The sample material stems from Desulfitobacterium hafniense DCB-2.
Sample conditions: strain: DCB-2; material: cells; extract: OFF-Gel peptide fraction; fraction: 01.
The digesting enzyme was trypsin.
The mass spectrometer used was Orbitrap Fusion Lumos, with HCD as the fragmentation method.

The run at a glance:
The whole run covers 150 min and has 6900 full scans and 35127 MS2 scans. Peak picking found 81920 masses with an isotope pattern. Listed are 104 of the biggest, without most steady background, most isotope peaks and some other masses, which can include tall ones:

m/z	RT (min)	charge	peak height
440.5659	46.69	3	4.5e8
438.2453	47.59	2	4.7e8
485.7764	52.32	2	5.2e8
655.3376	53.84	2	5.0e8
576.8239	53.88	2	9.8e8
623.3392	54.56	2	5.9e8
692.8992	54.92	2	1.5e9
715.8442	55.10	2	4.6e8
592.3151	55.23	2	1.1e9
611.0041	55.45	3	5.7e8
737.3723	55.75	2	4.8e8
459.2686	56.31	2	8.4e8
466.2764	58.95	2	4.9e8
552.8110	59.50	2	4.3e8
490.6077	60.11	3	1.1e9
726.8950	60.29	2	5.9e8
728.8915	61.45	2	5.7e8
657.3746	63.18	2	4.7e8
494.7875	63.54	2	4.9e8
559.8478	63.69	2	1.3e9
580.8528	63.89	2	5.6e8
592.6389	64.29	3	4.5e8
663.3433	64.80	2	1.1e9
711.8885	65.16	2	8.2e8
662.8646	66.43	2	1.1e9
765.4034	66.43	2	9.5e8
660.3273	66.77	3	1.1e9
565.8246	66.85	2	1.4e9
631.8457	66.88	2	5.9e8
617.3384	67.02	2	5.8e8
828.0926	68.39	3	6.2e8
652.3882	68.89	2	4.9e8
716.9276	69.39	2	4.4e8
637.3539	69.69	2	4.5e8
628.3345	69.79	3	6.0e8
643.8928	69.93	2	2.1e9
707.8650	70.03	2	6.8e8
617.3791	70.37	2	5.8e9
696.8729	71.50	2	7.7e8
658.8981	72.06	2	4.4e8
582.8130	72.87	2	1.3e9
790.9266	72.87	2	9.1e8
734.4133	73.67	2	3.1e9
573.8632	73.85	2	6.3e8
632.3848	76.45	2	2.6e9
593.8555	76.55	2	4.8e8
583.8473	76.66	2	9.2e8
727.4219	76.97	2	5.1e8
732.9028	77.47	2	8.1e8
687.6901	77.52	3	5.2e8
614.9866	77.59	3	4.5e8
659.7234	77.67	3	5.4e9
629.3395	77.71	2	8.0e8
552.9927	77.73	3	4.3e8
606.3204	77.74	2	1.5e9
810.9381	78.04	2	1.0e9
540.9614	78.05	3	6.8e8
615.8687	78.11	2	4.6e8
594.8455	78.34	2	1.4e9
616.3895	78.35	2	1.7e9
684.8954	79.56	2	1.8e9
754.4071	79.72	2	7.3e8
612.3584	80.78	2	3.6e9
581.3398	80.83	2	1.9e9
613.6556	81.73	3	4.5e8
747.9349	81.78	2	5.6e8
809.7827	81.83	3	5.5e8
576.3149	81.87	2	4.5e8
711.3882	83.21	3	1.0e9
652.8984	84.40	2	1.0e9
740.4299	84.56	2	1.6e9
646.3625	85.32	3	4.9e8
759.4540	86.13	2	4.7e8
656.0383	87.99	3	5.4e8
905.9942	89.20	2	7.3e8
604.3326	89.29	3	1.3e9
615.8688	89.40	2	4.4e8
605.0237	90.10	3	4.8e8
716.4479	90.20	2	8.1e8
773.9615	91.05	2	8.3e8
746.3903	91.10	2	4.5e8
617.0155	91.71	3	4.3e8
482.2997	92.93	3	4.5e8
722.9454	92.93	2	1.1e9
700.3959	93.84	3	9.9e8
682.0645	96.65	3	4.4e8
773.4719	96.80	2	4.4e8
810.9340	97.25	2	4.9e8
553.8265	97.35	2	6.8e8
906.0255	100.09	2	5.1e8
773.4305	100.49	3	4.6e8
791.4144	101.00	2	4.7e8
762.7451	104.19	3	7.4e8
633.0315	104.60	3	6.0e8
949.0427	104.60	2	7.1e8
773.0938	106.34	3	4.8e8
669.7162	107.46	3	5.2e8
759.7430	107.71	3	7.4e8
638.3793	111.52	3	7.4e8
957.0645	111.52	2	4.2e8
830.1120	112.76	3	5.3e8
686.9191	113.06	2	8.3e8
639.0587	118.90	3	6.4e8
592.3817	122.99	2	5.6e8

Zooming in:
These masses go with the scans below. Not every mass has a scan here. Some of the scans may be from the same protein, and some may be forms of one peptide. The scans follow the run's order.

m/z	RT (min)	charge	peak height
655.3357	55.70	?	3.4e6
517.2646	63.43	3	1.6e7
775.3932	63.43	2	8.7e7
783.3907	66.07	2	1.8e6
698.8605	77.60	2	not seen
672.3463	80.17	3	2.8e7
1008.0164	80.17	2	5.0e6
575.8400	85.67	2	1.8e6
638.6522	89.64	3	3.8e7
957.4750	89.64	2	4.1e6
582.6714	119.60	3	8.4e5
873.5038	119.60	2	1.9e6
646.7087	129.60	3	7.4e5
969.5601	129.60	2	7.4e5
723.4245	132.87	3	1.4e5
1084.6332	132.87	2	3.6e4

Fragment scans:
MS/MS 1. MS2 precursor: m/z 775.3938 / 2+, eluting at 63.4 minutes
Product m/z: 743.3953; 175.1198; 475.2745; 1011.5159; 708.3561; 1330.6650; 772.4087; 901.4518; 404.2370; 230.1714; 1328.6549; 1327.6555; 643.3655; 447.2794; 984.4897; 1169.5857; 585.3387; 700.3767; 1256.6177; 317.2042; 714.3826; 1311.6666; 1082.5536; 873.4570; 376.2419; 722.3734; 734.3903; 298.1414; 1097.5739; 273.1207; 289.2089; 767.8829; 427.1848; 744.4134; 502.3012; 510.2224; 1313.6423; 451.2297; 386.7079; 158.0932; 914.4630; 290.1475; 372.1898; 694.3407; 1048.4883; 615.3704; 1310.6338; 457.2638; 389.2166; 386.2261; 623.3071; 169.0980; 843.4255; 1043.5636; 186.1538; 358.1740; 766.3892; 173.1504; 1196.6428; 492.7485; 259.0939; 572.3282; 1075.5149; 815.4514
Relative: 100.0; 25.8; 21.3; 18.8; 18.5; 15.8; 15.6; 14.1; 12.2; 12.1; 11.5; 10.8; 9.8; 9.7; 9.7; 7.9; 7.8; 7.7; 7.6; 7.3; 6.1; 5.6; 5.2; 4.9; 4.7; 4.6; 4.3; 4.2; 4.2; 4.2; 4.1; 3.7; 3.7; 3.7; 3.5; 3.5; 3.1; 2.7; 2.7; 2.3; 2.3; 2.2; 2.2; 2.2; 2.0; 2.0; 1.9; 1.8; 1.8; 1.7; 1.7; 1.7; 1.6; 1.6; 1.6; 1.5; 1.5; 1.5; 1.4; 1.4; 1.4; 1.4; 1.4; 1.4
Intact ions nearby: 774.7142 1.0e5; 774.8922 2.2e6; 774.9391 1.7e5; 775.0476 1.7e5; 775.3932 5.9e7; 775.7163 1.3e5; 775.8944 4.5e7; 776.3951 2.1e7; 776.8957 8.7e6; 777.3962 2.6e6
Possible sequences: {"[+229.1629]-SSAPAEEM[+15.9949]LVDR": "secure"}
From: Catalase-peroxidase (katG, Q24YU1)
Annotated peaks: [(158.0932, "y1-NH3"), (175.1198, "y1"), (230.1714, "cleaved tag"), (273.1207, "y2-NH3"), (289.2089, "a1"), (290.1475, "y2"), (298.1414, "int(PAE)"), (317.2042, "b1"), (372.1898, "y3-NH3"), (376.2419, "a2"), (386.2261, "b2-H2O"), (389.2166, "y3"), (404.2370, "b2"), (427.1848, "int(PAEE)"), (447.2794, "a3"), (457.2638, "b3-H2O"), (475.2745, "b3"), (502.3012, "y4"), (572.3282, "b4"), (585.3387, "y5-CH4SO"), (615.3704, "a5"), (643.3655, "b5"), (714.3826, "y6-CH4SO"), (743.3953, "p-CH4SO++"), (744.4134, "a6"), (766.3892, "p-H2O++"), (772.4087, "b6"), (843.4255, "y7-CH4SO"), (873.4570, "a7"), (901.4518, "b7"), (914.4630, "y8-CH4SO"), (984.4897, "b8-CH4SO"), (1011.5159, "y9-CH4SO"), (1048.4883, "b8"), (1075.5149, "y9"), (1082.5536, "y10-CH4SO"), (1097.5739, "b9-CH4SO"), (1169.5857, "y11-CH4SO"), (1196.6428, "b10-CH4SO"), (1311.6666, "b11-CH4SO")]

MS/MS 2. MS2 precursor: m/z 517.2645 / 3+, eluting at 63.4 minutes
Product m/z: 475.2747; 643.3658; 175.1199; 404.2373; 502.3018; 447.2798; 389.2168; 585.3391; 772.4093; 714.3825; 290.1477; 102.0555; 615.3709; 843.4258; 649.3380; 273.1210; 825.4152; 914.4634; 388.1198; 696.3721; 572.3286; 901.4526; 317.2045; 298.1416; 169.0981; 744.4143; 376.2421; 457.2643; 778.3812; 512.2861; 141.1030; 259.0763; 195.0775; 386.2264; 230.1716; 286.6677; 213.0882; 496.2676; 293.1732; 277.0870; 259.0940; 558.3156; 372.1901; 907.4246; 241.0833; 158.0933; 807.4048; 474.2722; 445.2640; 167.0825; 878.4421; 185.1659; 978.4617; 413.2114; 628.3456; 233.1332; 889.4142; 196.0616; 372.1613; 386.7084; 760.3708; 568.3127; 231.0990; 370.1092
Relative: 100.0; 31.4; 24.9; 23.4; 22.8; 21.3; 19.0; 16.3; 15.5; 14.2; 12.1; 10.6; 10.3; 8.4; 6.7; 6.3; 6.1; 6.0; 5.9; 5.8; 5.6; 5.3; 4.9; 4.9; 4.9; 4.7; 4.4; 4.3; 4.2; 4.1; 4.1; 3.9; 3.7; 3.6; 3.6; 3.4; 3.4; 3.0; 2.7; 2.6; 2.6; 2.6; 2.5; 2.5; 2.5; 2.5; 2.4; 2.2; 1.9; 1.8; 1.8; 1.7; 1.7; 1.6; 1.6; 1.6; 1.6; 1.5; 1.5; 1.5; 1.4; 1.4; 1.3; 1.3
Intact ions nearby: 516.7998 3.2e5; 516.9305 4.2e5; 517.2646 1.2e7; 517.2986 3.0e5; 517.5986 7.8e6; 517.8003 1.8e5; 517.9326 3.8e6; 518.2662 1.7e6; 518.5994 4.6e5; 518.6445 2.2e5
The same neutral mass as scan 1, in a different charge state and at about the same time. Shared peaks include scan 1's b4, b5, b6, b7, y1, y2, y3 and y4.
Possible sequences: {"[+229.1629]-SSAPAEEM[+15.9949]LVDR": "secure"}
From: Catalase-peroxidase (katG, Q24YU1)
Annotated peaks: [(102.0555, "imm. E"), (141.1030, "int(AP-CO)"), (158.0933, "y1-NH3"), (169.0981, "int(AP)"), (175.1199, "y1"), (230.1716, "cleaved tag"), (231.0990, "int(EE-CO)"), (241.0833, "int(EE-H2O)"), (259.0763, "int(EM[+15.9949]-H2O)"), (259.0940, "int(EE)"), (273.1210, "y2-NH3"), (277.0870, "int(EM[+15.9949])"), (290.1477, "y2"), (298.1416, "int(PAE)"), (317.2045, "b1"), (372.1901, "y3-NH3"), (376.2421, "a2"), (386.2264, "b2-H2O"), (389.2168, "y3"), (404.2373, "b2"), (447.2798, "a3"), (457.2643, "b3-H2O"), (475.2747, "b3"), (502.3018, "y4"), (572.3286, "b4"), (585.3391, "y5-CH4SO"), (615.3709, "a5"), (643.3658, "b5"), (649.3380, "y5"), (714.3825, "y6-CH4SO"), (744.4143, "a6"), (760.3708, "y6-H2O"), (772.4093, "b6"), (778.3812, "y6"), (843.4258, "y7-CH4SO"), (889.4142, "y7-H2O"), (901.4526, "b7"), (907.4246, "y7"), (914.4634, "y8-CH4SO"), (978.4617, "y8")]

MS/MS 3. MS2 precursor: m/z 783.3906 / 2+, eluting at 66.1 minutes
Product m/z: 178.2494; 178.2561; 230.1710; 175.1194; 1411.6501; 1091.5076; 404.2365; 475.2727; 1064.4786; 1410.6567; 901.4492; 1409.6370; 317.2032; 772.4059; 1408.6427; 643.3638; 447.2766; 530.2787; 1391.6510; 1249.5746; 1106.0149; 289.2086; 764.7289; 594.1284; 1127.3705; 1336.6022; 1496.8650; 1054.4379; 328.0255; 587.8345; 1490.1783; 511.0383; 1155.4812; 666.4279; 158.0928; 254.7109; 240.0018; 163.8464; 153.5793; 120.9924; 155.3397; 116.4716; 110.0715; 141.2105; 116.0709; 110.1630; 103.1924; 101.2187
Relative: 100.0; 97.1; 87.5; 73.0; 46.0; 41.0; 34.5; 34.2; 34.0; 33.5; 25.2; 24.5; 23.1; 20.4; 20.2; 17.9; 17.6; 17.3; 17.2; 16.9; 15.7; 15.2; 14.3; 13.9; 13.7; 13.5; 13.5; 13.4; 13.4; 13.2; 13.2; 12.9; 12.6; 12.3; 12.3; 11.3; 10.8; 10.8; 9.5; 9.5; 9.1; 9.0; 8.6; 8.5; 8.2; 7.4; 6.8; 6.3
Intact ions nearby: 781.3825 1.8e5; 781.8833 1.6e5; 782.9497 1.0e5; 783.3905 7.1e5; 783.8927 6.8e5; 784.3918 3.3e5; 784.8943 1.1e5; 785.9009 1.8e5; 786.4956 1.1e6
Against scan 1, this peptide measures about 15.99 Da heavier. Shared peaks include that scan's b1, b2, b3, b5, b6, b7 and y1. Moved by the same mass: that scan's b8 to 1064.4786, y9 to 1091.5076.
Possible sequences: {"[+229.1629]-SSAPAEEM[+31.9898]LVDR": "probable"}
From: Catalase-peroxidase (katG, Q24YU1)
Annotated peaks: [(158.0928, "y1-NH3"), (175.1194, "y1"), (230.1710, "cleaved tag"), (289.2086, "a1"), (317.2032, "b1"), (404.2365, "b2"), (447.2766, "a3"), (475.2727, "b3"), (643.3638, "b5"), (772.4059, "b6"), (901.4492, "b7"), (1064.4786, "b8"), (1091.5076, "y9"), (1249.5746, "y11"), (1391.6510, "b11")]

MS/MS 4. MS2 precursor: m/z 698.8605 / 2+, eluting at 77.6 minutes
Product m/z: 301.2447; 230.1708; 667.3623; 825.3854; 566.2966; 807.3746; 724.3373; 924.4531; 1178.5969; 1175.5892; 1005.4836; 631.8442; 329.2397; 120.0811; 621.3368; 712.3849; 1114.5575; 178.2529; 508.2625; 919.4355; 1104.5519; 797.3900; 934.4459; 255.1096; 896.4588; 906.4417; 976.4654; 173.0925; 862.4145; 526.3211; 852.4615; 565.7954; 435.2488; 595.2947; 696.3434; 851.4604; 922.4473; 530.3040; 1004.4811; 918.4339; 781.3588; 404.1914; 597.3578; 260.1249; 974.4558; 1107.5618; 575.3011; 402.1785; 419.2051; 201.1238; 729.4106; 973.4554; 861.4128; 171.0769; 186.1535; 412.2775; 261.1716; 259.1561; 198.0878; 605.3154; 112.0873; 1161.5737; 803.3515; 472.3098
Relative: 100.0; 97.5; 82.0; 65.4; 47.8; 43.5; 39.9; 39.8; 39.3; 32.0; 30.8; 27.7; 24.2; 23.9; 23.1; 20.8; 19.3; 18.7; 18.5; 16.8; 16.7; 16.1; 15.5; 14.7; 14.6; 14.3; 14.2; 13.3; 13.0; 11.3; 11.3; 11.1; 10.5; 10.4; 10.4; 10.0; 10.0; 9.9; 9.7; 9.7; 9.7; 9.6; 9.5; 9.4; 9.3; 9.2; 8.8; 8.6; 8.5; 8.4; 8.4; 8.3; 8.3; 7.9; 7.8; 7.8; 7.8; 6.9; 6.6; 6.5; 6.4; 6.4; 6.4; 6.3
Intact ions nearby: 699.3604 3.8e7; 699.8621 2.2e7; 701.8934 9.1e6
Possible sequences: {"[+229.1629]-VM[+15.9949]NADRFDLA": "uncertain"}
From: Catalase-peroxidase (katG, Q24YU1), if the peptide is right
Annotated peaks: [(112.0873, "imm. R-NH3"), (120.0811, "imm. F"), (230.1708, "cleaved tag"), (301.2447, "a1"), (329.2397, "b1"), (412.2775, "b2-CH4SO"), (526.3211, "b3-CH4SO"), (597.3578, "b4-CH4SO"), (621.3368, "y5"), (712.3849, "b5-CH4SO"), (1004.4811, "y9-CH4SO")]

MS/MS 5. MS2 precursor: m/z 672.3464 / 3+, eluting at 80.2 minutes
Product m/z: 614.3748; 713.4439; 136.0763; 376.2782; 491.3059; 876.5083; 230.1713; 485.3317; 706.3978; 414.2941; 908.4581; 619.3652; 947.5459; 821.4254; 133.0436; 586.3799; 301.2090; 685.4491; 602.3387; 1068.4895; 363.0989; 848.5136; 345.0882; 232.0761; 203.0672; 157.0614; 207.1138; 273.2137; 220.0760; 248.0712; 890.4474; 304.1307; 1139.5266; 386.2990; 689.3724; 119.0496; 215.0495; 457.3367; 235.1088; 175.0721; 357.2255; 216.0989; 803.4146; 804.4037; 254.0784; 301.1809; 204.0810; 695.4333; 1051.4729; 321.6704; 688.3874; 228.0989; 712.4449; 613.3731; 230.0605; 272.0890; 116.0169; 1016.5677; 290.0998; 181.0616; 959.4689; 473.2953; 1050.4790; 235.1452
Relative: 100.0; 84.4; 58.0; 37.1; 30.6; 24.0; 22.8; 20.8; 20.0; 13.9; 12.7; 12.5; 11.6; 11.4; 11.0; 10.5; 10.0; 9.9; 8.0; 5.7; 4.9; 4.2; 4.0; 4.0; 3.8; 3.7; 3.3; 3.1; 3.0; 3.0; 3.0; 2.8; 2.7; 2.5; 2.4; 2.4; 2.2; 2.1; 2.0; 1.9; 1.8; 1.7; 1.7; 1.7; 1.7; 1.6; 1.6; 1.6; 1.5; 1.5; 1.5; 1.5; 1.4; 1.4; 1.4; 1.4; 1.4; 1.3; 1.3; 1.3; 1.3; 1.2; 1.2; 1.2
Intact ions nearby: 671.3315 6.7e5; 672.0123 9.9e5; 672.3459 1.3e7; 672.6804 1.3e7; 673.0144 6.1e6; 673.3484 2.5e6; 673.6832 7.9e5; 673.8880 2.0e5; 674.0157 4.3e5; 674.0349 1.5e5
Possible sequences: {"[+229.1629]-ALAEVYAC[+57.0215]SDSQDK[+229.1629]": "secure"}
From: Catalase-peroxidase (katG, Q24YU1)
Annotated peaks: [(133.0436, "imm. C(cam)"), (136.0763, "imm. Y"), (175.0721, "int(SD-CO)"), (203.0672, "int(SD)"), (204.0810, "int(AC[+57.0215]-CO)"), (207.1138, "int(YA-CO)"), (216.0989, "int(SQ)"), (220.0760, "int(C[+57.0215]S-CO)"), (230.0605, "int(C[+57.0215]S-H2O)"), (230.1713, "cleaved tag"), (232.0761, "int(AC[+57.0215])"), (235.1088, "int(YA)"), (248.0712, "int(C[+57.0215]S)"), (272.0890, "int(SDS-H2O)"), (273.2137, "a1"), (290.0998, "int(SDS)"), (301.1809, "y3-H2O++"), (301.2090, "b1"), (345.0882, "int(C[+57.0215]SD-H2O)"), (363.0989, "int(C[+57.0215]SD)"), (376.2782, "y1"), (386.2990, "a2"), (414.2941, "b2"), (457.3367, "a3"), (473.2953, "y2-H2O"), (485.3317, "b3"), (491.3059, "y2"), (586.3799, "a4"), (602.3387, "y3-NH3"), (614.3748, "b4"), (619.3652, "y3"), (685.4491, "a5"), (688.3874, "y4-H2O"), (689.3724, "y4-NH3"), (695.4333, "b5-H2O"), (706.3978, "y4"), (713.4439, "b5"), (803.4146, "y5-H2O"), (804.4037, "y5-NH3"), (821.4254, "y5"), (848.5136, "a6"), (876.5083, "b6"), (890.4474, "y6-H2O"), (908.4581, "y6"), (947.5459, "b7"), (1050.4790, "y7-H2O"), (1068.4895, "y7"), (1139.5266, "y8")]

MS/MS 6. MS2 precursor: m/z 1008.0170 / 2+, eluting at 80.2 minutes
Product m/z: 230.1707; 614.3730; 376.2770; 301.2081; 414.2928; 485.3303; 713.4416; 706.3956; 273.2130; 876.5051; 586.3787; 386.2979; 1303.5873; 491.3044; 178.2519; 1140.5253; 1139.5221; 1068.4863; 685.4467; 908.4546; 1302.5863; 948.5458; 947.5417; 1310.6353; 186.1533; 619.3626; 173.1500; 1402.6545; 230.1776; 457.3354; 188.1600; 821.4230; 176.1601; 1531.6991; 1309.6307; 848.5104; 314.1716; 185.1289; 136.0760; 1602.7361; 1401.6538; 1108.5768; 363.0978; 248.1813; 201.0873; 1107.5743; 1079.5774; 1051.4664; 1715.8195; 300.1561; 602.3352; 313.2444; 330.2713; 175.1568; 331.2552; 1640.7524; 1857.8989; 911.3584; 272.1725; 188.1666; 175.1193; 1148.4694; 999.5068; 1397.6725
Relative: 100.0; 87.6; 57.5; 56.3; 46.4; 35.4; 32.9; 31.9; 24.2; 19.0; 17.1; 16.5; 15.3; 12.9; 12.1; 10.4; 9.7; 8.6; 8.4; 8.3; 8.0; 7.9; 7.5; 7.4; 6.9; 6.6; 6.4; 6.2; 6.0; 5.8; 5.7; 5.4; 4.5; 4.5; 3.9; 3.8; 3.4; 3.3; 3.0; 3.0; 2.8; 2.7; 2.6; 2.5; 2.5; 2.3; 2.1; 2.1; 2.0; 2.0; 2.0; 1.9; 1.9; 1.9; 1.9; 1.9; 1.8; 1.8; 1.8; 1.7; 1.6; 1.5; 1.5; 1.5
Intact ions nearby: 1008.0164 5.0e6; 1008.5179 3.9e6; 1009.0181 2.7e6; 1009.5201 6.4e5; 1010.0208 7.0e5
The same neutral mass as scan 5, in a different charge state and at about the same time. The peaks in common include that scan's y1, y2, y3, y4, y5, y6, y7 and y8.
Possible sequences: {"[+229.1629]-ALAEVYAC[+57.0215]SDSQDK[+229.1629]": "secure"}
From: Catalase-peroxidase (katG, Q24YU1)
Annotated peaks: [(136.0760, "imm. Y"), (185.1289, "int(LA)"), (201.0873, "int(AE)"), (230.1707, "cleaved tag"), (273.2130, "a1"), (300.1561, "int(AEV)"), (301.2081, "b1"), (314.1716, "int(LAE)"), (363.0978, "int(C[+57.0215]SD)"), (376.2770, "y1"), (386.2979, "a2"), (414.2928, "b2"), (457.3354, "a3"), (485.3303, "b3"), (491.3044, "y2"), (586.3787, "a4"), (602.3352, "y3-NH3"), (614.3730, "b4"), (619.3626, "y3"), (685.4467, "a5"), (706.3956, "y4"), (713.4416, "b5"), (821.4230, "y5"), (848.5104, "a6"), (876.5051, "b6"), (908.4546, "y6"), (947.5417, "b7"), (948.5458, "b7 iso1"), (999.5068, "p-NH3++"), (1051.4664, "y7-NH3"), (1068.4863, "y7"), (1079.5774, "a8"), (1107.5743, "b8"), (1108.5768, "b8 iso1"), (1139.5221, "y8"), (1140.5253, "y8 iso1"), (1302.5863, "y9"), (1309.6307, "b10"), (1401.6538, "y10")]

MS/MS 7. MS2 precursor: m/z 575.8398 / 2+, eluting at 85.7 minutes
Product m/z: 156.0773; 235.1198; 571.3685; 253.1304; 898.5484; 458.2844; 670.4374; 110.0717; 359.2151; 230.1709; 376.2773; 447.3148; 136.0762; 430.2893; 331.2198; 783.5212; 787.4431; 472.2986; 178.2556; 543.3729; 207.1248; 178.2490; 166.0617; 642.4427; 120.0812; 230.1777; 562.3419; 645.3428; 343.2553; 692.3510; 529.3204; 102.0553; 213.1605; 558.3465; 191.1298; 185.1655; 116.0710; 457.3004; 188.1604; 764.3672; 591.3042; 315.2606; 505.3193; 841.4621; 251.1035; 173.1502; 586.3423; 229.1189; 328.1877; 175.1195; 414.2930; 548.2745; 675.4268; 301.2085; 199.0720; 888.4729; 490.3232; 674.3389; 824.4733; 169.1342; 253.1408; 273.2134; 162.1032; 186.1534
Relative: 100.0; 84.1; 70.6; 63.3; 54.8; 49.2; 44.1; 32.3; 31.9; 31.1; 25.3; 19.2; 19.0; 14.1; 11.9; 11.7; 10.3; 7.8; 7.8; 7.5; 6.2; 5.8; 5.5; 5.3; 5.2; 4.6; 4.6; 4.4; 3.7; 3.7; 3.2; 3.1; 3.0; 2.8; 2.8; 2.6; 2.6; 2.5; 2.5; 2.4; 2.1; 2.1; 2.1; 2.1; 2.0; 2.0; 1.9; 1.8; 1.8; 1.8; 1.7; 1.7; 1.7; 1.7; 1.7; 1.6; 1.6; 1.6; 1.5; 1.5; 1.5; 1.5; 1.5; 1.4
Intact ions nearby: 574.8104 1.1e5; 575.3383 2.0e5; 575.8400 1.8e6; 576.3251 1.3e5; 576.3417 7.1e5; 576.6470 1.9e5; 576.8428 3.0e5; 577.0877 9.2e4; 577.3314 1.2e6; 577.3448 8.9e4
Possible sequences: {"[+229.1629]-EVLVLDPH": "secure"}
From: 3-hydroxyacyl-CoA dehydrogenase NAD-binding (Dhaf_4532, B8FWN5)
Annotated peaks: [(102.0553, "imm. E"), (110.0717, "imm. H"), (156.0773, "y1"), (185.1655, "int(VL-CO)"), (213.1605, "int(VL)"), (229.1189, "int(LD)"), (230.1709, "cleaved tag"), (235.1198, "y2-H2O"), (253.1304, "y2"), (328.1877, "int(VLD)"), (331.2198, "a1"), (359.2151, "b1"), (430.2893, "a2"), (458.2844, "b2"), (543.3729, "a3"), (571.3685, "b3"), (642.4427, "a4"), (670.4374, "b4"), (783.5212, "b5"), (898.5484, "b6")]

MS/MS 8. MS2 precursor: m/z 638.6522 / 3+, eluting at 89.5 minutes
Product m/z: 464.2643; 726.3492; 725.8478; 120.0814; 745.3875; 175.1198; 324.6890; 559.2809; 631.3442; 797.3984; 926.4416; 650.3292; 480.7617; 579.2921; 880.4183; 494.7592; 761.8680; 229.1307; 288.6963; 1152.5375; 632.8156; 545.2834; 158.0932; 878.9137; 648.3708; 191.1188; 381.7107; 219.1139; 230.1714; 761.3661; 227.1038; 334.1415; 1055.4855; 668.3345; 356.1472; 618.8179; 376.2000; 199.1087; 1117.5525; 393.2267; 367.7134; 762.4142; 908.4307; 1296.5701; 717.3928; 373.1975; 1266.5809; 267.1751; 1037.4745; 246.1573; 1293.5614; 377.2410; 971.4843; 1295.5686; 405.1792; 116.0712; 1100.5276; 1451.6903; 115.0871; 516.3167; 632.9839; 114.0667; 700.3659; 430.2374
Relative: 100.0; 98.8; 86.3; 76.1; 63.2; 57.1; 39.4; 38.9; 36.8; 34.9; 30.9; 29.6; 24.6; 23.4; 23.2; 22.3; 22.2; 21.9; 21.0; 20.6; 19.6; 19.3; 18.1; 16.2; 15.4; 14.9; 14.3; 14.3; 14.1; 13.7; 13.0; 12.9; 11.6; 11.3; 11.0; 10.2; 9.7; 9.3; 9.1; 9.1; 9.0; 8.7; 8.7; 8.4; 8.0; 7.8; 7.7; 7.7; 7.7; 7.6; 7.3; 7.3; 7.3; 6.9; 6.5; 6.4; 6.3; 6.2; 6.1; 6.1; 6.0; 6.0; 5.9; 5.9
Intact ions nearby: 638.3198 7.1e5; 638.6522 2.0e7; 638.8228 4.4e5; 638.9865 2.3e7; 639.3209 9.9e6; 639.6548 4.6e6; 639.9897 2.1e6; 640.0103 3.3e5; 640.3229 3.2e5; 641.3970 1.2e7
Possible sequences: {"[+229.1629]-FRDNPEEFADAFAR": "secure"}
From: Catalase-peroxidase (katG, Q24YU1)
Annotated peaks: [(120.0814, "imm. F"), (158.0932, "y1-NH3"), (175.1198, "y1"), (191.1188, "int(FA-CO)"), (199.1087, "int(PE-CO)"), (219.1139, "int(FA)"), (227.1038, "int(PE)"), (229.1307, "y2-NH3"), (230.1714, "cleaved tag"), (246.1573, "y2"), (267.1751, "b2++"), (324.6890, "b3++"), (334.1415, "int(FAD)"), (356.1472, "int(PEE)"), (373.1975, "b4-NH3++"), (376.2000, "y3-NH3"), (377.2410, "b1"), (381.7107, "b4++"), (393.2267, "y3"), (405.1792, "int(FADA)"), (430.2374, "b5++"), (464.2643, "y4"), (494.7592, "b6++"), (516.3167, "b2-NH3"), (559.2809, "b7++"), (579.2921, "y5"), (631.3442, "b3-NH3"), (632.8156, "b8++"), (632.9839, "p-NH3+++"), (648.3708, "b3"), (650.3292, "y6"), (668.3345, "b9++"), (725.8478, "b10++"), (726.3492, "b10++ iso1"), (745.3875, "b4-NH3"), (761.3661, "b11++"), (761.8680, "b11++ iso1"), (762.4142, "b4"), (797.3984, "y7"), (908.4307, "y8-H2O"), (926.4416, "y8"), (971.4843, "b6-NH3"), (1037.4745, "y9-H2O"), (1055.4855, "y9"), (1100.5276, "b7-NH3"), (1117.5525, "b7"), (1152.5375, "y10"), (1266.5809, "y11")]

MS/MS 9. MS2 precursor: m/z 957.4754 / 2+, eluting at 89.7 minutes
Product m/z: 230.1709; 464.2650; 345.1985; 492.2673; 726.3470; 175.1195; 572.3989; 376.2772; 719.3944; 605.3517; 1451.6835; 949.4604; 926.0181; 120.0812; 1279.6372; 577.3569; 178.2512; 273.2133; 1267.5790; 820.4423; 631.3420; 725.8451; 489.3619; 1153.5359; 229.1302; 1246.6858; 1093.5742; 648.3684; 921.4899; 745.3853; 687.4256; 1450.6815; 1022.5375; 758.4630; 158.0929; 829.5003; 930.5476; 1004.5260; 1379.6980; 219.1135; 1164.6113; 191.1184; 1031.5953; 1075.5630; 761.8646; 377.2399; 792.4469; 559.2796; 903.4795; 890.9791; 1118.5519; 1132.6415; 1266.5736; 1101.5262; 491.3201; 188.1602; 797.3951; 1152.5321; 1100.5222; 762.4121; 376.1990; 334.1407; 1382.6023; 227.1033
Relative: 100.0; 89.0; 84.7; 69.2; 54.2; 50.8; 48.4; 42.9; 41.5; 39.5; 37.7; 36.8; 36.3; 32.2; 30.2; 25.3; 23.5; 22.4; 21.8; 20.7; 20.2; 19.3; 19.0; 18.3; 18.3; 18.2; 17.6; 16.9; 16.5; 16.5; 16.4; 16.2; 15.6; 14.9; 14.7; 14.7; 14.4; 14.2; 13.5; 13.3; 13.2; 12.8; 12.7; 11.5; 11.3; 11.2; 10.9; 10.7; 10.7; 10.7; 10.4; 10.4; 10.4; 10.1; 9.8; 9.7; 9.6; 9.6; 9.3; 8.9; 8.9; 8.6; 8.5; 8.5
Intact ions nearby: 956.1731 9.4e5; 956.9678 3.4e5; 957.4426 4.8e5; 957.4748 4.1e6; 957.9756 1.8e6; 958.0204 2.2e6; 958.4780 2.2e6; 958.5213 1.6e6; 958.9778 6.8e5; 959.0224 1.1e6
The same neutral mass as scan 8, in a different charge state and at about the same time. Shared peaks include that scan's b4, b7++, b10++, y1, y4, y7, y10 and y11.
Possible sequences: {"[+229.1629]-FRDNPEEFADAFAR": "probable", "[+229.1629]-FDRNPEEFADAFAR": "outside chance"}
From: Catalase-peroxidase (katG, Q24YU1)
Annotated peaks for the first candidate: [(120.0812, "imm. F"), (158.0929, "y1-NH3"), (175.1195, "y1"), (229.1302, "y2-NH3"), (230.1709, "cleaved tag"), (334.1407, "int(FAD)"), (376.1990, "y3-NH3"), (377.2399, "b1"), (464.2650, "y4"), (559.2796, "b7++"), (631.3420, "b3-NH3"), (648.3684, "b3"), (725.8451, "b10++"), (745.3853, "b4-NH3"), (762.4121, "b4"), (797.3951, "y7"), (1100.5222, "b7-NH3"), (1101.5262, "b7-NH3 iso1"), (1152.5321, "y10"), (1266.5736, "y11"), (1450.6815, "b10")]

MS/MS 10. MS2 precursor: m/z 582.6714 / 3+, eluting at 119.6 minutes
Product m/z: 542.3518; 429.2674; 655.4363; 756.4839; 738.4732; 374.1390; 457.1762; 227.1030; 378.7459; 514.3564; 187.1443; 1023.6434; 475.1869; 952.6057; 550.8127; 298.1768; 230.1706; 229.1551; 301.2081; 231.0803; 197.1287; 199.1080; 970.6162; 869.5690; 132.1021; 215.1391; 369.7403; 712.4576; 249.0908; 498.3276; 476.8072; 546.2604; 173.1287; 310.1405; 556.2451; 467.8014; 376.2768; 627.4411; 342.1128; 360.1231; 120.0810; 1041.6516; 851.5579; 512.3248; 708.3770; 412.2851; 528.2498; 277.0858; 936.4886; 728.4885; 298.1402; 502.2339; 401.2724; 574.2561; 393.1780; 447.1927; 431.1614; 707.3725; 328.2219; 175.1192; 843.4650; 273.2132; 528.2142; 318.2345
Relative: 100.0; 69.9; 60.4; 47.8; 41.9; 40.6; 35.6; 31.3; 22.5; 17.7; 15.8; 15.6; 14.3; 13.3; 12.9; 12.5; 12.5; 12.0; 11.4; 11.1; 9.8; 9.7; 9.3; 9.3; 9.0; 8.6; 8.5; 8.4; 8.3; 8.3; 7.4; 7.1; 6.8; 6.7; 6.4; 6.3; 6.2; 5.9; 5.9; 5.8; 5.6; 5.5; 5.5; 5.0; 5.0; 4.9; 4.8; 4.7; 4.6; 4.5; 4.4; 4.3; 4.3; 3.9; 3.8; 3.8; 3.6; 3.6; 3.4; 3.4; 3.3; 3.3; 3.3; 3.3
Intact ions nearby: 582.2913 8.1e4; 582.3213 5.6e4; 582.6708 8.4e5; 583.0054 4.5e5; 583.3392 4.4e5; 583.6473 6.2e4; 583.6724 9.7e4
Possible sequences: {"[+229.1629]-AQLLTLTAPEM[+15.9949]TVL": "probable", "[+229.1629]-AQLLTLTAP[+15.9949]EMTVL": "outside chance"}
From: Catalase-peroxidase (katG, Q24YU1)
Annotated peaks for the first candidate: [(132.1021, "y1"), (187.1443, "int(LT-CO)"), (197.1287, "int(LT-H2O)"), (199.1080, "int(PE-CO)"), (215.1391, "int(LT)"), (227.1030, "int(PE)"), (230.1706, "cleaved tag"), (231.0803, "int(M[+15.9949]T-H2O)"), (249.0908, "int(M[+15.9949]T)"), (273.2132, "a1"), (277.0858, "int(EM[+15.9949])"), (298.1402, "int(APE)"), (301.2081, "b1"), (328.2219, "int(LLT)"), (374.1390, "int(PEM[+15.9949])"), (401.2724, "a2"), (429.2674, "b2"), (475.1869, "int(PEM[+15.9949]T)"), (514.3564, "a3"), (542.3518, "b3"), (574.2561, "int(PEM[+15.9949]TV)"), (627.4411, "a4"), (655.4363, "b4"), (728.4885, "a5"), (738.4732, "b5-H2O"), (756.4839, "b5"), (851.5579, "b6-H2O"), (869.5690, "b6"), (952.6057, "b7-H2O"), (970.6162, "b7"), (1023.6434, "b8-H2O"), (1041.6516, "b8")]

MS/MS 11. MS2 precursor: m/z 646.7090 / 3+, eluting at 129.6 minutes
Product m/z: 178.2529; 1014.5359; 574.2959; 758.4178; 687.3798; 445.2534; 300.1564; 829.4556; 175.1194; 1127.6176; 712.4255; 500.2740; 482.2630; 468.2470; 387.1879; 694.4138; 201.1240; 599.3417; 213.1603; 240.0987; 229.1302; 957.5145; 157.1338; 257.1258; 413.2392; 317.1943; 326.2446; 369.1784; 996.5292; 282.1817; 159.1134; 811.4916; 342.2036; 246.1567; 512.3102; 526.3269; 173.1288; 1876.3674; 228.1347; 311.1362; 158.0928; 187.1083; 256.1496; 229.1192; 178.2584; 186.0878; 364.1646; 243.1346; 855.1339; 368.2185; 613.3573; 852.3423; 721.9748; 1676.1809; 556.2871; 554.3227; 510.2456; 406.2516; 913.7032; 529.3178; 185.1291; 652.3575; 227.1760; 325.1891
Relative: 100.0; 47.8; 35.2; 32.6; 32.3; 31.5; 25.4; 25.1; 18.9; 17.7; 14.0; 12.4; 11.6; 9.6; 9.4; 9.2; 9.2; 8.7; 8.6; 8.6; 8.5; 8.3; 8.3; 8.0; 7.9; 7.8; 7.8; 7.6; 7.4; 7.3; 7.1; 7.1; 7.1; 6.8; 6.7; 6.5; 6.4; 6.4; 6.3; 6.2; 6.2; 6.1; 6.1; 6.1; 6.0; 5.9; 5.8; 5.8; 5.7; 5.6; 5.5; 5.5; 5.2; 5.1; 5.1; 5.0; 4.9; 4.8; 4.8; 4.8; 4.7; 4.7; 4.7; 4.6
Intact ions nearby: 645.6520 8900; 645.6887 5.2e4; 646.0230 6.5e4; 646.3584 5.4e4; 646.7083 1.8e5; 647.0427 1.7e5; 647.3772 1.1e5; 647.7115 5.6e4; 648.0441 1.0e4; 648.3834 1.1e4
Possible sequences: {"VSLADLIVLGGAAAIEQAAR": "secure"}
From: Catalase-peroxidase (katG, Q24YU1)
Annotated peaks: [(157.1338, "int(LA-CO)"), (158.0928, "y1-NH3"), (159.1134, "a2"), (173.1288, "int(SL-CO)"), (175.1194, "y1"), (185.1291, "int(LA)"), (186.0878, "int(GGA)"), (187.1083, "b2"), (201.1240, "int(SL)"), (213.1603, "int(IV)"), (227.1760, "int(LI)"), (228.1347, "int(LGG)"), (229.1192, "int(DL)"), (229.1302, "y2-NH3"), (243.1346, "int(IE)"), (246.1567, "y2"), (257.1258, "int(GGAA)"), (282.1817, "b3-H2O"), (300.1564, "int(LAD)"), (317.1943, "y3"), (326.2446, "int(LIV)"), (342.2036, "int(DLI)"), (387.1879, "int(SLAD)"), (413.2392, "int(LADL)"), (445.2534, "y4"), (468.2470, "b5-H2O"), (556.2871, "y5-H2O"), (574.2959, "y5"), (599.3417, "b6"), (687.3798, "y6"), (694.4138, "b7-H2O"), (712.4255, "b7"), (758.4178, "y7"), (811.4916, "b8"), (829.4556, "y8"), (957.5145, "y10"), (996.5292, "y11-H2O"), (1014.5359, "y11"), (1127.6176, "y12")]

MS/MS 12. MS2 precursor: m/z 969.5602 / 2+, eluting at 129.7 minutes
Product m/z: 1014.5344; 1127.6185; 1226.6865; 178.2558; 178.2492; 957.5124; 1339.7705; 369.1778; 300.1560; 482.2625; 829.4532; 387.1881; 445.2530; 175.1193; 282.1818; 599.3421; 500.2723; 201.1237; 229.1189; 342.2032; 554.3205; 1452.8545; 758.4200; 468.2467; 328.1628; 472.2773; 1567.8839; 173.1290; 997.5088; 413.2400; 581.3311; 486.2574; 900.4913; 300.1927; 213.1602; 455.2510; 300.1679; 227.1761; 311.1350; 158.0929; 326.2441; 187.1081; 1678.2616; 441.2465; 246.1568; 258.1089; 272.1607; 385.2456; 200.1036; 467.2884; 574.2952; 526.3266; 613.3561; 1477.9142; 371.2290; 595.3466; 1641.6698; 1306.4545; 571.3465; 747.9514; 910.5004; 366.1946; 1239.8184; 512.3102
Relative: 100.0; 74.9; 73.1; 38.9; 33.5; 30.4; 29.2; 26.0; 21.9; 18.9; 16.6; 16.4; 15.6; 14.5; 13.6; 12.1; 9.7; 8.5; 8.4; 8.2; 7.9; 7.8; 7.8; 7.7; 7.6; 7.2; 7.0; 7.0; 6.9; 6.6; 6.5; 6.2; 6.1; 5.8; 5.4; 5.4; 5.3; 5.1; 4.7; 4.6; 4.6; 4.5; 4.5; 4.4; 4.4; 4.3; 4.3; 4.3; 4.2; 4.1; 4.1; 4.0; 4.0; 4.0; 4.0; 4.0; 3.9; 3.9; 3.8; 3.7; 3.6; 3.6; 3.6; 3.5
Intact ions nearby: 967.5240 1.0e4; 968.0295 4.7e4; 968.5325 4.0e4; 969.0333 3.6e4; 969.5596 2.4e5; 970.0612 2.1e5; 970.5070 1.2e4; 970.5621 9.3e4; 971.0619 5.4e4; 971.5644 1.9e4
Same neutral mass as scan 11, in a different charge state and at about the same time. Shared peaks include that scan's y2, y4, y5, y7, y8, y10, y11 and y12.
Possible sequences: {"VSLADLIVLGGAAAIEQAAR": "secure"}
From: Catalase-peroxidase (katG, Q24YU1)
Annotated peaks: [(158.0929, "y1-NH3"), (173.1290, "int(SL-CO)"), (175.1193, "y1"), (187.1081, "b2"), (200.1036, "int(QA)"), (201.1237, "int(SL)"), (213.1602, "int(IV)"), (227.1761, "int(LI)"), (229.1189, "int(DL)"), (246.1568, "y2"), (258.1089, "int(EQ)"), (272.1607, "int(SLA)"), (282.1818, "b3-H2O"), (300.1560, "int(LAD)"), (300.1679, "y3-NH3"), (300.1927, "b3"), (326.2441, "int(LIV)"), (342.2032, "int(DLI)"), (371.2290, "b4"), (387.1881, "int(SLAD)"), (413.2400, "int(LADL)"), (445.2530, "y4"), (468.2467, "b5-H2O"), (486.2574, "b5"), (571.3465, "a6"), (574.2952, "y5"), (581.3311, "b6-H2O"), (599.3421, "b6"), (758.4200, "y7"), (829.4532, "y8"), (900.4913, "y9"), (957.5124, "y10"), (997.5088, "y11-NH3"), (1014.5344, "y11"), (1127.6185, "y12"), (1226.6865, "y13"), (1339.7705, "y14"), (1452.8545, "y15"), (1567.8839, "y16")]

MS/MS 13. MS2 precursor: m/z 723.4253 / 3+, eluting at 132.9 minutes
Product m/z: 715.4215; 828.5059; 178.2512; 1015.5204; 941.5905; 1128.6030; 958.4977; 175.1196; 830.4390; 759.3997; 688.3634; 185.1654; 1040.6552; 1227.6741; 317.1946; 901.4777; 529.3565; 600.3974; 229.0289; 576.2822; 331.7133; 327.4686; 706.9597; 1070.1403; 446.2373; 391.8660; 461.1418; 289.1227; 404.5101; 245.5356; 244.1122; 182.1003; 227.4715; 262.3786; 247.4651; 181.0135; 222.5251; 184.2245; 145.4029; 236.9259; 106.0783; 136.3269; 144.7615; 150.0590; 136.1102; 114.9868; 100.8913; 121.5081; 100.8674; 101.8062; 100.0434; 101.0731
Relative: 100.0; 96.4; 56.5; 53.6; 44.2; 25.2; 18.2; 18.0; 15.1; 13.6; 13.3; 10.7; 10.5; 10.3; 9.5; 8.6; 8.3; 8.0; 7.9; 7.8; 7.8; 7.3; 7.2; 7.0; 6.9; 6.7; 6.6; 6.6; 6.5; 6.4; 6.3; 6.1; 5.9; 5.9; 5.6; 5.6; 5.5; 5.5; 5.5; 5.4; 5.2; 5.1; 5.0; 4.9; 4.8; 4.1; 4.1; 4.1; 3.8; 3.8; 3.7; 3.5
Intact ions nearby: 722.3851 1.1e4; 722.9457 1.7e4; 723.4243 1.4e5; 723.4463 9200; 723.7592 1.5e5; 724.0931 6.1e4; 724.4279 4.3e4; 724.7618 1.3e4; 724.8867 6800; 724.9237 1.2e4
Possible sequences: {"[+229.1629]-VSLADLIVLGGAAAIEQ[+0.9840]AAR": "secure"}
From: Catalase-peroxidase (katG, Q24YU1)
Annotated peaks: [(175.1196, "y1"), (317.1946, "y3"), (446.2373, "y4"), (529.3565, "b3"), (600.3974, "b4"), (688.3634, "y6"), (715.4215, "b5"), (759.3997, "y7"), (828.5059, "b6"), (830.4390, "y8"), (901.4777, "y9"), (941.5905, "b7"), (958.4977, "y10"), (1015.5204, "y11"), (1040.6552, "b8"), (1128.6030, "y12"), (1227.6741, "y13")]

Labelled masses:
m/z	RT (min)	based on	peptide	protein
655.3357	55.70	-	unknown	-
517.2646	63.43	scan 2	[+229.1629]-SSAPAEEM[+15.9949]LVDR	katG
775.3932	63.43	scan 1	[+229.1629]-SSAPAEEM[+15.9949]LVDR	katG
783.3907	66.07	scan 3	[+229.1629]-SSAPAEEM[+31.9898]LVDR	katG
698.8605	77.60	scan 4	[+229.1629]-VM[+15.9949]NADRFDLA (uncertain)	katG, if the peptide is right
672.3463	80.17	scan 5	[+229.1629]-ALAEVYAC[+57.0215]SDSQDK[+229.1629]	katG
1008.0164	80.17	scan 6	[+229.1629]-ALAEVYAC[+57.0215]SDSQDK[+229.1629]	katG
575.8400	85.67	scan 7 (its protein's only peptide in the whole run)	[+229.1629]-EVLVLDPH	3-hydroxyacyl-CoA dehydrogenase NAD-binding (B8FWN5) (rests on one peptide)
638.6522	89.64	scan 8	[+229.1629]-FRDNPEEFADAFAR	katG
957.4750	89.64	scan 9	[+229.1629]-FRDNPEEFADAFAR	katG
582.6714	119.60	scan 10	[+229.1629]-AQLLTLTAPEM[+15.9949]TVL (site uncertain)	katG
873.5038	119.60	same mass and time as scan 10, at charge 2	[+229.1629]-AQLLTLTAPEM[+15.9949]TVL (site uncertain)	katG
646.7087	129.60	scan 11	VSLADLIVLGGAAAIEQAAR	katG
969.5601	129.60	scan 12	VSLADLIVLGGAAAIEQAAR	katG
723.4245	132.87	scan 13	[+229.1629]-VSLADLIVLGGAAAIEQ[+0.9840]AAR	katG
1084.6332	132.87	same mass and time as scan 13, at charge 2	[+229.1629]-VSLADLIVLGGAAAIEQ[+0.9840]AAR	katG

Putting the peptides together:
- Scans 1, 2, 3, 5, 6, 8, 9, 10, 11, 12 and 13: 5 peptides of Catalase-peroxidase (katG, Q24YU1). These scans cover residues 387-400, 527-546, 591-616 and 696-709 of its 730 residues. Scan 4 may belong here too.